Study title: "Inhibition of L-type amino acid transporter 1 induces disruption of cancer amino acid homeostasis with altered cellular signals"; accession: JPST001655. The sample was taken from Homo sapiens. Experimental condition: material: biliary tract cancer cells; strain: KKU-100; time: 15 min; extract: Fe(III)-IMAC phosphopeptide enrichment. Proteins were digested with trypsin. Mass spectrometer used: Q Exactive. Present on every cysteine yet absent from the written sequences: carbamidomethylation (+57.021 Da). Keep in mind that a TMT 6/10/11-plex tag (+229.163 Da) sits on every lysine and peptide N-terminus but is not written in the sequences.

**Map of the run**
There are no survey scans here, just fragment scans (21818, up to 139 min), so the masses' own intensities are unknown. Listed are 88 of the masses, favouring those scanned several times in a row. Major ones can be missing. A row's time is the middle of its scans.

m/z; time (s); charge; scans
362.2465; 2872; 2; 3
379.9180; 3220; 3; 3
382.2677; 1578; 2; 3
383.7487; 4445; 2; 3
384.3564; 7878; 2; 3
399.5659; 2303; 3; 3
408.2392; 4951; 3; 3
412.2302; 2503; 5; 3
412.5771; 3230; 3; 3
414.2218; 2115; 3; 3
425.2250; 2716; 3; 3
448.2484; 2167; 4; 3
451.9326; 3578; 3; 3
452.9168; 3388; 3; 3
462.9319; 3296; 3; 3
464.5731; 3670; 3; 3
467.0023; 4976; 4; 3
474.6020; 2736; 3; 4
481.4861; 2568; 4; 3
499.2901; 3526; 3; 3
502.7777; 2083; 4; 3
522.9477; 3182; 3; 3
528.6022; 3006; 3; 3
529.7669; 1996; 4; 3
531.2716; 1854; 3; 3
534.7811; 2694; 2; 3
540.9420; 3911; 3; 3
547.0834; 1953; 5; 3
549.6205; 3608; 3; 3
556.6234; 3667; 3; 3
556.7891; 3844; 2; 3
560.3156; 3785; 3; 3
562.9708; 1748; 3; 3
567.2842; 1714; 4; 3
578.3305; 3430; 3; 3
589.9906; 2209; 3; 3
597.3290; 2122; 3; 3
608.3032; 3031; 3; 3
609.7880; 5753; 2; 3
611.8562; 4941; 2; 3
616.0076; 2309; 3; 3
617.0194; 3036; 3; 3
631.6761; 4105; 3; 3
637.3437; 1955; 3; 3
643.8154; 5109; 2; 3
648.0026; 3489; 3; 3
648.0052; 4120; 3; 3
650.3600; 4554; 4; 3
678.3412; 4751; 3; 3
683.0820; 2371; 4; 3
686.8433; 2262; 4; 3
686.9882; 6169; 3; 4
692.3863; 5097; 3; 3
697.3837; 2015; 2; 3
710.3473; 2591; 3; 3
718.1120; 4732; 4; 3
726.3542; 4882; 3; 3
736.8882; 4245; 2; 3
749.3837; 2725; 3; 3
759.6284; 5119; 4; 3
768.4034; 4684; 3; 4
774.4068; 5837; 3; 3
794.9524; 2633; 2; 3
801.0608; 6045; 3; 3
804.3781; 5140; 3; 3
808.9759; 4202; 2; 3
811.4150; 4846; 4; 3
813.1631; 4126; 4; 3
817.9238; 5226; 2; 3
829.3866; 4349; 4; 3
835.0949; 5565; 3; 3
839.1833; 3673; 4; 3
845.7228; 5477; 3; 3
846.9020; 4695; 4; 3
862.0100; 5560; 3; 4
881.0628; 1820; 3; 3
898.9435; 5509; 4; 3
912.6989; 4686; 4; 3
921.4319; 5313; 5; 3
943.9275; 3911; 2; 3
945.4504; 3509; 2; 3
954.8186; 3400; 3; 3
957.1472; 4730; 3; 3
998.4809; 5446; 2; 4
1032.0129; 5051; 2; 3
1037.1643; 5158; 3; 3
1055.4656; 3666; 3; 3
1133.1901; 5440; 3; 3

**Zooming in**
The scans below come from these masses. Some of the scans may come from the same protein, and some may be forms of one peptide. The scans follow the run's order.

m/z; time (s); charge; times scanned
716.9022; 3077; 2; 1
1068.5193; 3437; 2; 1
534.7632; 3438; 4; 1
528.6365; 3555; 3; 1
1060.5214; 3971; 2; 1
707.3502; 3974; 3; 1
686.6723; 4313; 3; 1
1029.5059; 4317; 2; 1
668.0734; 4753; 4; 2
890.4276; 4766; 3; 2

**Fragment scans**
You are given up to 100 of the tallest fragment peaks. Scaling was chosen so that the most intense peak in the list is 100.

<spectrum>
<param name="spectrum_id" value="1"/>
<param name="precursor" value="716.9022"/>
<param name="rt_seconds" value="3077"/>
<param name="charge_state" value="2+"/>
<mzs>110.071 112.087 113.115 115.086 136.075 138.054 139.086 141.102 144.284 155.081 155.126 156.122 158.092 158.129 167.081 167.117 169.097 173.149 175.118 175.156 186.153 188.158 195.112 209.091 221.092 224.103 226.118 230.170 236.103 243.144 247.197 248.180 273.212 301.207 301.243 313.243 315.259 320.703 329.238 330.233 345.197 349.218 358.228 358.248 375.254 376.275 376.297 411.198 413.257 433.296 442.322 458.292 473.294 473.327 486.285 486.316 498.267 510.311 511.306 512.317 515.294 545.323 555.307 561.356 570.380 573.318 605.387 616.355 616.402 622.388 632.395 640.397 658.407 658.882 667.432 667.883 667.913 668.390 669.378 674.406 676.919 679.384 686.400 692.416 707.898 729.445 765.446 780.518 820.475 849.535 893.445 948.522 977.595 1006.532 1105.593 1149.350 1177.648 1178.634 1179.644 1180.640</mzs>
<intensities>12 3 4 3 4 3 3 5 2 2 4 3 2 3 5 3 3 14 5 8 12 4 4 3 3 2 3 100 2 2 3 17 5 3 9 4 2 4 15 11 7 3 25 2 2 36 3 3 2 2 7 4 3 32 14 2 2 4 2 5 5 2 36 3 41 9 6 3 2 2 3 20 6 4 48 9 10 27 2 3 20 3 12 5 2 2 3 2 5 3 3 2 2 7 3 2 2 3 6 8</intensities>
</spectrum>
Putative IDs:
1) QQS[+79.9663]LPPPK 99%
Source protein: LIM and calponin homology domains-containing protein 1 (LIMCH1, Q9UPQ0)
Peak labels: 230.170 [cleaved tag], 330.233 [a1], 358.228 [b1], 376.275 [y1], 458.292 [a2], 473.327 [y2], 486.285 [b2], 555.307 [b3-98], 570.380 [y3], 667.432 [y4], 667.913 [precursor-98(2+)], 668.390 [b4-98], 707.898 [precursor-18(2+)], 765.446 [b5-98], 780.518 [y5], 849.535 [y6-98], 977.595 [y7-98]

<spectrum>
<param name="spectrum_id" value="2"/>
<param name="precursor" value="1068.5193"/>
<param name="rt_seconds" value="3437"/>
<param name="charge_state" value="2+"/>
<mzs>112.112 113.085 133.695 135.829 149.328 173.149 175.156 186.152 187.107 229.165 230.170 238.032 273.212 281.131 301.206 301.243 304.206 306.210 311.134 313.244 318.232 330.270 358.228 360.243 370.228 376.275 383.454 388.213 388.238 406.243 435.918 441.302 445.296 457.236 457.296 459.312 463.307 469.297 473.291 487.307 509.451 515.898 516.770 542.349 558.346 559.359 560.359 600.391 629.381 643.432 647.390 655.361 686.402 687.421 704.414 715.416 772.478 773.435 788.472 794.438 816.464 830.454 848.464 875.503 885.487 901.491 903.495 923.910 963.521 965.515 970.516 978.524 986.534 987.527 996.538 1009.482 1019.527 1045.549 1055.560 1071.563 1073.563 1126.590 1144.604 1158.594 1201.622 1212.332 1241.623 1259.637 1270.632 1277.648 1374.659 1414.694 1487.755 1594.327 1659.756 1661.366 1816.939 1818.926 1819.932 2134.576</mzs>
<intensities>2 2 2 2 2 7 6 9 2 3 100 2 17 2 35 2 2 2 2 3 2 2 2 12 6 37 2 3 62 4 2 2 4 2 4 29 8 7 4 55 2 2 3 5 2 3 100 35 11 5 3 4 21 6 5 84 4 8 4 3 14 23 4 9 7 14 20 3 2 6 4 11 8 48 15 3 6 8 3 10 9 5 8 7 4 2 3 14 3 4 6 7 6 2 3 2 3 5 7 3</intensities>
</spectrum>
Putative IDs:
1) ASVLDTSM[+15.9949]SAGS[+79.9663]GSPSK 85%
2) ASVLDTSM[+15.9949]SAGSGS[+79.9663]PSK 10%
The site of the modification is ambiguous.
Source protein: LIM and calponin homology domains-containing protein 1 (LIMCH1, Q9UPQ0)
Peak labels for the first candidate: 187.107 [int. SV], 230.170 [cleaved tag], 273.212 [a1], 301.206 [b1], 360.243 [a2], 370.228 [b2-18], 376.275 [y1], 388.238 [b2], 445.296 [y2-18], 459.312 [a3], 463.307 [y2], 469.297 [b3-18], 487.307 [b3], 542.349 [y3-18], 560.359 [y3], 600.391 [b4], 629.381 [y4-18], 647.390 [y4], 686.402 [y5-18], 687.421 [a5], 704.414 [y5], 715.416 [b5], 773.435 [y6-98], 788.472 [a6], 816.464 [b6], 830.454 [y7-98], 875.503 [a7], 885.487 [b7-18], 901.491 [y8-98], 903.495 [b7], 986.534 [b8-64], 1019.527 [precursor-98(2+)], 1073.563 [b9-64], 1144.604 [b10-64], 1201.622 [b11-64]

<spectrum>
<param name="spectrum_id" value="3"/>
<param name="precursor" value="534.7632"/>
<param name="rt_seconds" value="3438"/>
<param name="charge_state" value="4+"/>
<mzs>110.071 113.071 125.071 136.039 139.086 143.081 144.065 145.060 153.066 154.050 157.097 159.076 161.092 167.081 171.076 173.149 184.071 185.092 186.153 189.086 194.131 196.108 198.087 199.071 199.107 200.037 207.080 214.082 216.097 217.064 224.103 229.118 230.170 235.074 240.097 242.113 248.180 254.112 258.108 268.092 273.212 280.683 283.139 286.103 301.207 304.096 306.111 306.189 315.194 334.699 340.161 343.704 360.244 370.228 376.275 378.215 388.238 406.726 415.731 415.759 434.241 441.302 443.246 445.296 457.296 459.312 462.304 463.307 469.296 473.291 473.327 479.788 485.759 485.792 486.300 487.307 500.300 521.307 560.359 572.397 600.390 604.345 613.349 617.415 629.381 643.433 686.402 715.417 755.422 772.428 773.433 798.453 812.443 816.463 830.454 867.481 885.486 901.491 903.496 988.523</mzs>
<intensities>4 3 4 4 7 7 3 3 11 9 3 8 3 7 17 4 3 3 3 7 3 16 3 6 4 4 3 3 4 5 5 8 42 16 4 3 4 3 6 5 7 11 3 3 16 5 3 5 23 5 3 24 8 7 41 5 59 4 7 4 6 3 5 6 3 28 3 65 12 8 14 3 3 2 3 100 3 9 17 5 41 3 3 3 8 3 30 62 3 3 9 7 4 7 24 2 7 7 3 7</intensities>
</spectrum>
The same neutral mass as scan 2, at another charge and at about the same time. A modification may sit on another residue here, which would move the fragments between the two sites. The peaks in common include scan 2's b3, b4, b5, b6, b7, y1, y2 and y3.
Putative IDs:
1) ASVLDTSM[+15.9949]SAGSGS[+79.9663]PSK 99%
Source protein: LIM and calponin homology domains-containing protein 1 (LIMCH1, Q9UPQ0)
Peak labels: 145.060 [int. GS], 157.097 [int. PS-28], 159.076 [int. SA], 161.092 [int. TS-28], 167.081 [int. PS-18], 171.076 [int. TS-18], 185.092 [int. PS], 189.086 [int. TS], 198.087 [int. SAG-18], 207.080 [int. SM[+15.9949]-28], 216.097 [int. SAG], 217.064 [int. SM[+15.9949]-18], 229.118 [int. LD], 230.170 [cleaved tag], 235.074 [int. SM[+15.9949]], 273.212 [a1], 280.683 [y3(2+)], 301.207 [b1], 306.111 [int. M[+15.9949]SA], 315.194 [y4-98(2+)], 343.704 [y5-98(2+)], 360.244 [a2], 370.228 [b2-18], 376.275 [y1], 388.238 [b2], 415.731 [y7-98(2+)], 445.296 [y2-18], 459.312 [a3], 463.307 [y2], 469.296 [b3-18], 487.307 [b3], 560.359 [y3], 572.397 [a4], 600.390 [b4], 629.381 [y4-98], 686.402 [y5-98], 715.417 [b5], 773.433 [y6-98], 798.453 [b6-18], 816.463 [b6], 830.454 [y7-98], 885.486 [b7-18], 901.491 [y8-98], 903.496 [b7], 988.523 [y9-98]

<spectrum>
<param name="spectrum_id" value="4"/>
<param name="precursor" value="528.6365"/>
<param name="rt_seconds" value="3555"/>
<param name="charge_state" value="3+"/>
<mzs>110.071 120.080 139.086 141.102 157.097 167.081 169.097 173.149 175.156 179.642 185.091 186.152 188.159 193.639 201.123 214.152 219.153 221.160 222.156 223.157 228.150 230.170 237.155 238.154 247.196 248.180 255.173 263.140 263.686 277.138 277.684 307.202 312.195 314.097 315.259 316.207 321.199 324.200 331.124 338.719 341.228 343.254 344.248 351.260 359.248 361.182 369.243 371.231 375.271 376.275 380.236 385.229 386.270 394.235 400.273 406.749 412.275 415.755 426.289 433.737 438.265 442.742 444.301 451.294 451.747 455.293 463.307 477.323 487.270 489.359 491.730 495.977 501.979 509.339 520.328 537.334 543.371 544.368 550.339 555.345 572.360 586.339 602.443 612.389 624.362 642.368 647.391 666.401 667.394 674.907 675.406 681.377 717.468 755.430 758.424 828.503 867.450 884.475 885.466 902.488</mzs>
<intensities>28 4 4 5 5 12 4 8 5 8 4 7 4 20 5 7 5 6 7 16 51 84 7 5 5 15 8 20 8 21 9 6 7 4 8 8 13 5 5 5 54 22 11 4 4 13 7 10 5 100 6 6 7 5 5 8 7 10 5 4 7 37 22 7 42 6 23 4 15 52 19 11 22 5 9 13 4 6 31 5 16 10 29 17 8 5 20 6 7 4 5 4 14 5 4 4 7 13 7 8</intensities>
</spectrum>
Putative IDs:
1) RS[+79.9663]VSQDLIK 85%
2) RSVS[+79.9663]QDLIK 10%
The site of the modification is ambiguous.
Source protein: LIM and calponin homology domains-containing protein 1 (LIMCH1, Q9UPQ0)
Peak labels for the first candidate: 193.639 [b1(2+)], 228.150 [b2-98(2+)], 230.170 [cleaved tag], 277.138 [b2(2+)], 277.684 [b3-98(2+)], 321.199 [b4-98(2+)], 331.124 [int. SQD], 359.248 [y1-17], 361.182 [b4-18(2+)], 376.275 [y1], 385.229 [b5-98(2+)], 386.270 [b1], 442.742 [b6-98(2+)], 455.293 [b2-98], 489.359 [y2], 491.730 [b6(2+)], 495.977 [precursor-98(3+)], 602.443 [y3], 717.468 [y4], 828.503 [y5-17], 884.475 [b6-98]

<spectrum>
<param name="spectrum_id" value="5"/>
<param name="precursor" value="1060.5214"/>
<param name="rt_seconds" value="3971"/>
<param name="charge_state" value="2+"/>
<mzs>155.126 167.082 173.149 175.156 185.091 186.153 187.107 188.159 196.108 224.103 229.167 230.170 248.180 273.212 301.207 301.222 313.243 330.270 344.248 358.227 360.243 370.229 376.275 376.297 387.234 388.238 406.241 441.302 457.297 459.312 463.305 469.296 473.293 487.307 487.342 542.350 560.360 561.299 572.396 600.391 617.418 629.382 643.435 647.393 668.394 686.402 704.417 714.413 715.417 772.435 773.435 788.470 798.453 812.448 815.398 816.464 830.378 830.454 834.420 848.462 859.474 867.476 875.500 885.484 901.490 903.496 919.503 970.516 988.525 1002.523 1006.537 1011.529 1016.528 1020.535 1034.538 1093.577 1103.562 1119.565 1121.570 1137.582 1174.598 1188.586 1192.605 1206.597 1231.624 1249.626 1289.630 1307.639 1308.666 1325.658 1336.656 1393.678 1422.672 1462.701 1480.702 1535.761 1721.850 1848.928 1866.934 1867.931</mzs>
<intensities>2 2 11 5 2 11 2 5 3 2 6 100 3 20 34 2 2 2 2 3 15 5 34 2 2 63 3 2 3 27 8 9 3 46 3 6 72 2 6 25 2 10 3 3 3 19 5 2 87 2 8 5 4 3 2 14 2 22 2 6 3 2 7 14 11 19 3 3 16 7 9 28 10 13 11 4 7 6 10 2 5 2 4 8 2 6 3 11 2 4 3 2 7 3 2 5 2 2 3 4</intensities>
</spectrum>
Relative to scan 3, the neutral mass is about 16.00 Da lighter. The peaks in common include scan 3's b3, b4, b5, b6, b7, y1, y2 and y3.
Putative IDs:
1) ASVLDTSMSAGSGS[+79.9663]PSK 95%
Source protein: LIM and calponin homology domains-containing protein 1 (LIMCH1, Q9UPQ0)
Peak labels: 167.082 [int. PS-18], 185.091 [int. PS], 187.107 [int. SV], 230.170 [cleaved tag], 273.212 [a1], 301.207 [b1], 360.243 [a2], 370.229 [b2-18], 376.275 [y1], 388.238 [b2], 459.312 [a3], 463.305 [y2], 469.296 [b3-18], 487.307 [b3], 542.350 [y3-18], 560.360 [y3], 572.396 [a4], 600.391 [b4], 629.382 [y4-98], 686.402 [y5-98], 715.417 [b5], 773.435 [y6-98], 788.470 [a6], 798.453 [b6-18], 816.464 [b6], 830.454 [y7-98], 875.500 [a7], 885.484 [b7-18], 901.490 [y8-98], 903.496 [b7], 988.525 [y9-98], 1006.537 [a8], 1011.529 [precursor-98(2+)], 1016.528 [b8-18], 1034.538 [b8], 1093.577 [a9], 1103.562 [b9-18], 1119.565 [y10-98], 1121.570 [b9], 1174.598 [b10-18], 1192.605 [b10], 1206.597 [y11-98], 1231.624 [b11-18], 1249.626 [b11], 1307.639 [y12-98], 1308.666 [a12], 1336.656 [b12], 1393.678 [b13], 1422.672 [y13-98], 1462.701 [b14-98], 1535.761 [y14-98], 1721.850 [y16-98]

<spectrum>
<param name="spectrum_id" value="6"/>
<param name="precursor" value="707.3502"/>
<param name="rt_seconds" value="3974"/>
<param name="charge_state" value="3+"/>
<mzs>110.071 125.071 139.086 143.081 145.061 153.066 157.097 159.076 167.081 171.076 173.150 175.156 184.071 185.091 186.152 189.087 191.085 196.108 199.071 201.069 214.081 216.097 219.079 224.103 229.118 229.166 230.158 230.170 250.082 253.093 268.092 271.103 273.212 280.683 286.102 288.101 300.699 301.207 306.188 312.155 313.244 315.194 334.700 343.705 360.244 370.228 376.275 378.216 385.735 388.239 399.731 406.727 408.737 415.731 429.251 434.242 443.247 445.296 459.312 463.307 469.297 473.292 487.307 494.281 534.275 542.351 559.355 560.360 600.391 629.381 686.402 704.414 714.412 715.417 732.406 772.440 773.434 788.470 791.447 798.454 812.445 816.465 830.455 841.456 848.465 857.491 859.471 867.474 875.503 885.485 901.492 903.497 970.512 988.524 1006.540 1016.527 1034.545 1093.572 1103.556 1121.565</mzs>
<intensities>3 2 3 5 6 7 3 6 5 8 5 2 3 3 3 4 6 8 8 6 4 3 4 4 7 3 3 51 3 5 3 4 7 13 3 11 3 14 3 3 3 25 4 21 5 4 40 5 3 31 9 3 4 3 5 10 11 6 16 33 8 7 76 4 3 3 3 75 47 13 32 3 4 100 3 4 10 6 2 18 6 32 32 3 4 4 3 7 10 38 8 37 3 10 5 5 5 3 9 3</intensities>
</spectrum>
Same neutral mass as scan 5, in a different charge state and at about the same time. Recurring here: scan 5's b5, b6, b7, b8, b9, y1, y2 and y3.
Putative IDs:
1) ASVLDTSMSAGSGS[+79.9663]PSK 99%
Source protein: LIM and calponin homology domains-containing protein 1 (LIMCH1, Q9UPQ0)
Peak labels: 145.061 [int. GS], 157.097 [int. PS-28], 159.076 [int. SA], 167.081 [int. PS-18], 171.076 [int. TS-18], 185.091 [int. PS], 189.087 [int. TS], 191.085 [int. SM-28], 201.069 [int. SM-18], 216.097 [int. SAG], 219.079 [int. SM], 229.118 [int. LD], 230.170 [cleaved tag], 273.212 [a1], 280.683 [y3(2+)], 301.207 [b1], 315.194 [y4-98(2+)], 343.705 [y5-98(2+)], 360.244 [a2], 370.228 [b2-18], 376.275 [y1], 388.239 [b2], 415.731 [y7-98(2+)], 445.296 [y2-18], 459.312 [a3], 463.307 [y2], 469.297 [b3-18], 487.307 [b3], 542.351 [y3-18], 560.360 [y3], 600.391 [b4], 629.381 [y4-98], 686.402 [y5-98], 715.417 [b5], 773.434 [y6-98], 788.470 [a6], 798.454 [b6-18], 816.465 [b6], 830.455 [y7-98], 875.503 [a7], 885.485 [b7-18], 901.492 [y8-98], 903.497 [b7], 988.524 [y9-98], 1006.540 [a8], 1016.527 [b8-18], 1034.545 [b8], 1093.572 [a9], 1103.556 [b9-18], 1121.565 [b9]

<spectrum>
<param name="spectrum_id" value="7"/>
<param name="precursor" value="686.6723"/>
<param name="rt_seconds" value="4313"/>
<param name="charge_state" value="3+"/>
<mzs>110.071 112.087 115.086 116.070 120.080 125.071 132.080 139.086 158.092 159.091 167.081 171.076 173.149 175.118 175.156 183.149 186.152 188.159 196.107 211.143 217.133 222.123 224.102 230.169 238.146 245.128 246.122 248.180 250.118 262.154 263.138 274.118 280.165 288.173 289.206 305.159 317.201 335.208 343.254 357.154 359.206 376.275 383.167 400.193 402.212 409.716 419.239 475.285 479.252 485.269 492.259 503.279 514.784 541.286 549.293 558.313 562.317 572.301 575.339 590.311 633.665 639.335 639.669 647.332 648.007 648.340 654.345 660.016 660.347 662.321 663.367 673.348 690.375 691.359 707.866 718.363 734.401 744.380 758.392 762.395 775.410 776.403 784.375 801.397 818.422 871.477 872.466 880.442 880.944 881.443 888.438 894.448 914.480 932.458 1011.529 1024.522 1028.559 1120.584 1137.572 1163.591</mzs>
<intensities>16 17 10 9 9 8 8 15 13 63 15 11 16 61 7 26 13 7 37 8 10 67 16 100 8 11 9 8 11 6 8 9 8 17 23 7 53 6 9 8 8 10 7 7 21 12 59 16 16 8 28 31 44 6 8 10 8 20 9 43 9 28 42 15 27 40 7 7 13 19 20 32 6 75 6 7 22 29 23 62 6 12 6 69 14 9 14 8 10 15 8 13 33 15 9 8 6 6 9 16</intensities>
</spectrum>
Putative IDs:
1) SWSTATS[+79.9663]PLGGERPFR 98%
Source protein: LIM and calponin homology domains-containing protein 1 (LIMCH1, Q9UPQ0)
Peak labels: 112.087 [imm R-17], 120.080 [imm F], 158.092 [y1-17], 159.091 [imm W], 175.118 [y1], 183.149 [int. PL-28], 211.143 [int. PL], 217.133 [int. PF-28], 230.169 [cleaved tag], 245.128 [int. PF], 246.122 [int. WS-28], 274.118 [int. WS], 288.173 [y4(2+)], 289.206 [a1], 305.159 [y2-17], 317.201 [b1], 400.193 [int. GGER], 402.212 [y3-17], 409.716 [y7(2+)], 419.239 [y3], 475.285 [a2], 485.269 [b2-18], 503.279 [b2], 514.784 [y9(2+)], 549.293 [y10-98(2+)], 558.313 [y4-17], 562.317 [a3], 572.301 [b3-18], 575.339 [y4], 590.311 [b3], 663.367 [a4], 673.348 [b4-18], 691.359 [b4], 734.401 [a5], 744.380 [b5-18], 762.395 [b5], 801.397 [y7-17], 818.422 [y7], 914.480 [y8-17], 932.458 [b7-98], 1011.529 [y9-17], 1028.559 [y9]

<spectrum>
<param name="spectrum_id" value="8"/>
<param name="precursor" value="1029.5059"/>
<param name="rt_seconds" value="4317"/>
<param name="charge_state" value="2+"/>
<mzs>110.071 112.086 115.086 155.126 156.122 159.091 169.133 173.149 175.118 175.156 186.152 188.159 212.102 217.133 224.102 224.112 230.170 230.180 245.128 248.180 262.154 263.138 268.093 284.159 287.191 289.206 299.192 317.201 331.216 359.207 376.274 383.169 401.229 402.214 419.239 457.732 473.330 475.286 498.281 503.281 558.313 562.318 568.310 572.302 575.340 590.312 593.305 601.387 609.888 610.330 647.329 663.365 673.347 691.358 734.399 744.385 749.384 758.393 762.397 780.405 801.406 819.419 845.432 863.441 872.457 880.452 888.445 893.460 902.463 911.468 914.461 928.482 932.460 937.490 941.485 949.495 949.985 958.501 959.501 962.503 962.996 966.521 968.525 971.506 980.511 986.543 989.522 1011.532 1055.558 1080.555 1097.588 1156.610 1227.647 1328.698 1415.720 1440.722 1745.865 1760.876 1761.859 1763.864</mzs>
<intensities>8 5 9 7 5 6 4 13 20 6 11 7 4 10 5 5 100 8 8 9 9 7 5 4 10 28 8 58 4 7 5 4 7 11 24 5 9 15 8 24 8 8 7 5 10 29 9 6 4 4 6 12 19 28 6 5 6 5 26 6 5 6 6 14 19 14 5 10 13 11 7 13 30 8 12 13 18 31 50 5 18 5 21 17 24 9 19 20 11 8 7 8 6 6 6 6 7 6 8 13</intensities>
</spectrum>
The same neutral mass as scan 7, at another charge and at about the same time. Recurring here: that scan's b1, b2, b3, b4, b5, y1, y3 and y4.
Putative IDs:
1) SWSTATS[+79.9663]PLGGERPFR 99%
Source protein: LIM and calponin homology domains-containing protein 1 (LIMCH1, Q9UPQ0)
Peak labels: 112.086 [imm R-17], 159.091 [imm W], 175.118 [y1], 230.170 [cleaved tag], 289.206 [a1], 317.201 [b1], 401.229 [y3-18], 402.214 [y3-17], 419.239 [y3], 475.286 [a2], 503.281 [b2], 558.313 [y4-17], 562.318 [a3], 572.302 [b3-18], 575.340 [y4], 590.312 [b3], 610.330 [int. PLGGER], 663.365 [a4], 673.347 [b4-18], 691.358 [b4], 734.399 [a5], 744.385 [b5-18], 762.397 [b5], 845.432 [b6-18], 863.441 [b6], 893.460 [b15-98(2+)], 932.460 [b7-98], 980.511 [precursor-98(2+)], 1011.532 [y9-17], 1097.588 [y10-98]

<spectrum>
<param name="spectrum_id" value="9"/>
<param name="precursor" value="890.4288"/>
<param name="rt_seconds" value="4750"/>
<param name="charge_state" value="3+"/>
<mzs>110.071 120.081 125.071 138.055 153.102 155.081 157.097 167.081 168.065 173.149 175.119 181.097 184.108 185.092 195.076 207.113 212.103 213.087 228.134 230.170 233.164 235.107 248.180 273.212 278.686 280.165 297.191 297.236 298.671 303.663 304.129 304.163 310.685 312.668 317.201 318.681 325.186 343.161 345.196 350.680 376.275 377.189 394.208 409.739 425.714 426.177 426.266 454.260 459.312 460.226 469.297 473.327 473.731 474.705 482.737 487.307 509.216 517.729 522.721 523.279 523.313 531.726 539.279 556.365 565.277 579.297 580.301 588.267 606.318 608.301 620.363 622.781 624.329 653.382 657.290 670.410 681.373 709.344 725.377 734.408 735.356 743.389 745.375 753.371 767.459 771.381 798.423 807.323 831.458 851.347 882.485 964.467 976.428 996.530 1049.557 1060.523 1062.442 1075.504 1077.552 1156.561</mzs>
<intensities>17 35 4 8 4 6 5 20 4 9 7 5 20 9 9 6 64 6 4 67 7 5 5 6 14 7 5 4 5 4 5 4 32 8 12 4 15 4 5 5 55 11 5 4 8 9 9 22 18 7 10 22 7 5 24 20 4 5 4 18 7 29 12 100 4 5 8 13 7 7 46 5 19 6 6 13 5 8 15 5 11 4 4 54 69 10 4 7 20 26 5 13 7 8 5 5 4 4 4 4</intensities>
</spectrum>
Putative IDs:
1) SHS[+79.9663]TEPNLSSFLNDPNPM[+15.9949]K 90%
2) SHST[+79.9663]EPNLSSFLNDPNPM[+15.9949]K 10%
The site of the modification is ambiguous.
Source protein: LIM and calponin homology domains-containing protein 1 (LIMCH1, Q9UPQ0)
Peak labels for the first candidate: 110.071 [imm H], 120.081 [imm F], 184.108 [int. PN-28], 185.092 [int. DP-28], 207.113 [int. SF-28], 212.103 [int. PN], 213.087 [int. DP], 228.134 [int. NL], 230.170 [cleaved tag], 235.107 [int. SF], 278.686 [y3-64(2+)], 310.685 [y3(2+)], 312.668 [b4-98(2+)], 317.201 [b1], 325.186 [int. PNL], 343.161 [int. LND], 376.275 [y1], 377.189 [b5-98(2+)], 425.714 [b6-98(2+)], 426.177 [b5(2+)], 426.266 [a2], 454.260 [b2], 459.312 [y2-64], 474.705 [b6(2+)], 482.737 [b7-98(2+)], 522.721 [b7-18(2+)], 523.279 [b3-98], 523.313 [y2], 531.726 [b7(2+)], 539.279 [b8-98(2+)], 556.365 [y3-64], 588.267 [b8(2+)], 620.363 [y3], 622.781 [b9-18(2+)], 624.329 [b4-98], 670.410 [y4-64], 734.408 [y4], 753.371 [b5-98], 767.459 [y5-64], 831.458 [y5], 851.347 [b5], 882.485 [y6-64], 964.467 [b7-98], 996.530 [y7-64], 1060.523 [y7], 1062.442 [b7], 1077.552 [b8-98]

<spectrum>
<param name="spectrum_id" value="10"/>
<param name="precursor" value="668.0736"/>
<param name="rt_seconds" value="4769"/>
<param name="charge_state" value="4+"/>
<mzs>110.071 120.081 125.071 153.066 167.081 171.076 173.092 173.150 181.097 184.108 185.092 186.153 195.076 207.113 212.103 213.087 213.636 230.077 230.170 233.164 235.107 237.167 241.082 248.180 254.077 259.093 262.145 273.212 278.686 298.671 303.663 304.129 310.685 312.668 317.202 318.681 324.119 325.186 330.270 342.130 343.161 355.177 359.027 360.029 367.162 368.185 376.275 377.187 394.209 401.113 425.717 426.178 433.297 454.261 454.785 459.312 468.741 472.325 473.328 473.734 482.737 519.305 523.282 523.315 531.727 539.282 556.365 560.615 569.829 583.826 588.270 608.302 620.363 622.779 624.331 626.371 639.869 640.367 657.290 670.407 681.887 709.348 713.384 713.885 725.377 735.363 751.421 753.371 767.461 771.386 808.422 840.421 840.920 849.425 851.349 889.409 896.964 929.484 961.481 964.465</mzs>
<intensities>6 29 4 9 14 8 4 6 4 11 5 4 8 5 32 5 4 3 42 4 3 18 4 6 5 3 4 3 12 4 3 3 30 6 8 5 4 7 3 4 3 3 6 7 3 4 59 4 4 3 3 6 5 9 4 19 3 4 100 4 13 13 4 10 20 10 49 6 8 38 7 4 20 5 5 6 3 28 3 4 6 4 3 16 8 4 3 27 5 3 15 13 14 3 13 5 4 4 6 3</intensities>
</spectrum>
Same neutral mass as scan 9, in a different charge state and at about the same time. Shared peaks include that scan's b5, b5(2+), b7(2+), b8(2+), y1, y2, y3 and y3(2+).
Putative IDs:
1) SHS[+79.9663]TEPNLSSFLNDPNPM[+15.9949]K 95%
Source protein: LIM and calponin homology domains-containing protein 1 (LIMCH1, Q9UPQ0)
Peak labels: 110.071 [imm H], 120.081 [imm F], 230.170 [cleaved tag], 262.145 [b3-98(2+)], 278.686 [y3-64(2+)], 310.685 [y3(2+)], 312.668 [b4-98(2+)], 317.202 [b1], 325.186 [int. PNL], 343.161 [int. LND], 376.275 [y1], 377.187 [b5-98(2+)], 425.717 [b6-98(2+)], 426.178 [b5(2+)], 454.261 [b2], 459.312 [y2-64], 482.737 [b7-98(2+)], 523.282 [b3-98], 523.315 [y2], 531.727 [b7(2+)], 539.282 [b8-98(2+)], 556.365 [y3-64], 588.270 [b8(2+)], 620.363 [y3], 622.779 [b9-18(2+)], 624.331 [b4-98], 670.407 [y4-64], 753.371 [b5-98], 767.461 [y5-64], 851.349 [b5], 964.465 [b7-98]

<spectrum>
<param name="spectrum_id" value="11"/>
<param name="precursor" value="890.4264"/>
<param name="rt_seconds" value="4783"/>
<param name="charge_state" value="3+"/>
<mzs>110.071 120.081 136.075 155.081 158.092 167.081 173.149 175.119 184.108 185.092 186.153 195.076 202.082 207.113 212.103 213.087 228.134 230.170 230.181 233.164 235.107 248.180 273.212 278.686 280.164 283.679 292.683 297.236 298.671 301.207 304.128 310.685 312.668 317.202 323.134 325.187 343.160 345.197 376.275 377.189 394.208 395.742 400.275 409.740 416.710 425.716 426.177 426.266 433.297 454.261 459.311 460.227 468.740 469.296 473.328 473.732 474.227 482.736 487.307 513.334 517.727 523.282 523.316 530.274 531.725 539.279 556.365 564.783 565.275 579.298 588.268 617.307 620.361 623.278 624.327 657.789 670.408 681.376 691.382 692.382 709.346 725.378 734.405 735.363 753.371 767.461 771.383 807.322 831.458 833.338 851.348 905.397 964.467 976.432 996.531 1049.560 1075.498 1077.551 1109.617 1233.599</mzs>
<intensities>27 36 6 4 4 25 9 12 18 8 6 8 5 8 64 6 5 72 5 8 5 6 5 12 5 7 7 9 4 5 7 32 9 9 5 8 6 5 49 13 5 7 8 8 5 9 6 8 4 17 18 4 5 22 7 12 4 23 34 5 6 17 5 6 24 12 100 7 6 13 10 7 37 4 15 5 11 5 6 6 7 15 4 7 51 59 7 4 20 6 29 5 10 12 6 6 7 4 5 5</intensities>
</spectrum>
The same precursor as scan 9. The peaks in common include scan 9's b7(2+), b8(2+), y1, y2, y3, y3(2+), y4 and y5.
Putative IDs:
1) SHS[+79.9663]TEPNLSSFLNDPNPM[+15.9949]K 95%
2) SHST[+79.9663]EPNLSSFLNDPNPM[+15.9949]K 5%
The site of the modification is ambiguous.
Source protein: LIM and calponin homology domains-containing protein 1 (LIMCH1, Q9UPQ0)
Peak labels for the first candidate: 110.071 [imm H], 120.081 [imm F], 230.170 [cleaved tag], 278.686 [y3-64(2+)], 310.685 [y3(2+)], 312.668 [b4-98(2+)], 317.202 [b1], 325.187 [int. PNL], 343.160 [int. LND], 376.275 [y1], 377.189 [b5-98(2+)], 425.716 [b6-98(2+)], 426.177 [b5(2+)], 426.266 [a2], 454.261 [b2], 459.311 [y2-64], 482.736 [b7-98(2+)], 523.282 [b3-98], 523.316 [y2], 531.725 [b7(2+)], 539.279 [b8-98(2+)], 556.365 [y3-64], 588.268 [b8(2+)], 620.361 [y3], 624.327 [b4-98], 670.408 [y4-64], 734.405 [y4], 753.371 [b5-98], 767.461 [y5-64], 831.458 [y5], 833.338 [b5-18], 851.348 [b5], 964.467 [b7-98], 996.531 [y7-64], 1077.551 [b8-98], 1109.617 [y8-64]

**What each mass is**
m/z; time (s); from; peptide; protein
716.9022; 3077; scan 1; QQS[+79.9663]LPPPK; LIMCH1
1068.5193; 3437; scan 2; ASVLDTSM[+15.9949]SAGS[+79.9663]GSPSK (site uncertain); LIMCH1
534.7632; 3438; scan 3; ASVLDTSM[+15.9949]SAGSGS[+79.9663]PSK; LIMCH1
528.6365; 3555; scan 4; RS[+79.9663]VSQDLIK (site uncertain); LIMCH1
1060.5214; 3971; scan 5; ASVLDTSMSAGSGS[+79.9663]PSK; LIMCH1
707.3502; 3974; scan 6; ASVLDTSMSAGSGS[+79.9663]PSK; LIMCH1
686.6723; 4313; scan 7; SWSTATS[+79.9663]PLGGERPFR; LIMCH1
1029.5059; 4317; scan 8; SWSTATS[+79.9663]PLGGERPFR; LIMCH1
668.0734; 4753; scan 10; SHS[+79.9663]TEPNLSSFLNDPNPM[+15.9949]K; LIMCH1
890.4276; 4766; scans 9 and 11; SHS[+79.9663]TEPNLSSFLNDPNPM[+15.9949]K (site uncertain); LIMCH1

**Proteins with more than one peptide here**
- Scans 1, 2, 3, 4, 5, 6, 7, 8, 9, 10 and 11: 5 peptides of LIM and calponin homology domains-containing protein 1 (LIMCH1, Q9UPQ0). These scans cover residues 297-312, 376-384, 469-487, 491-498 and 510-526 of its 1083 residues.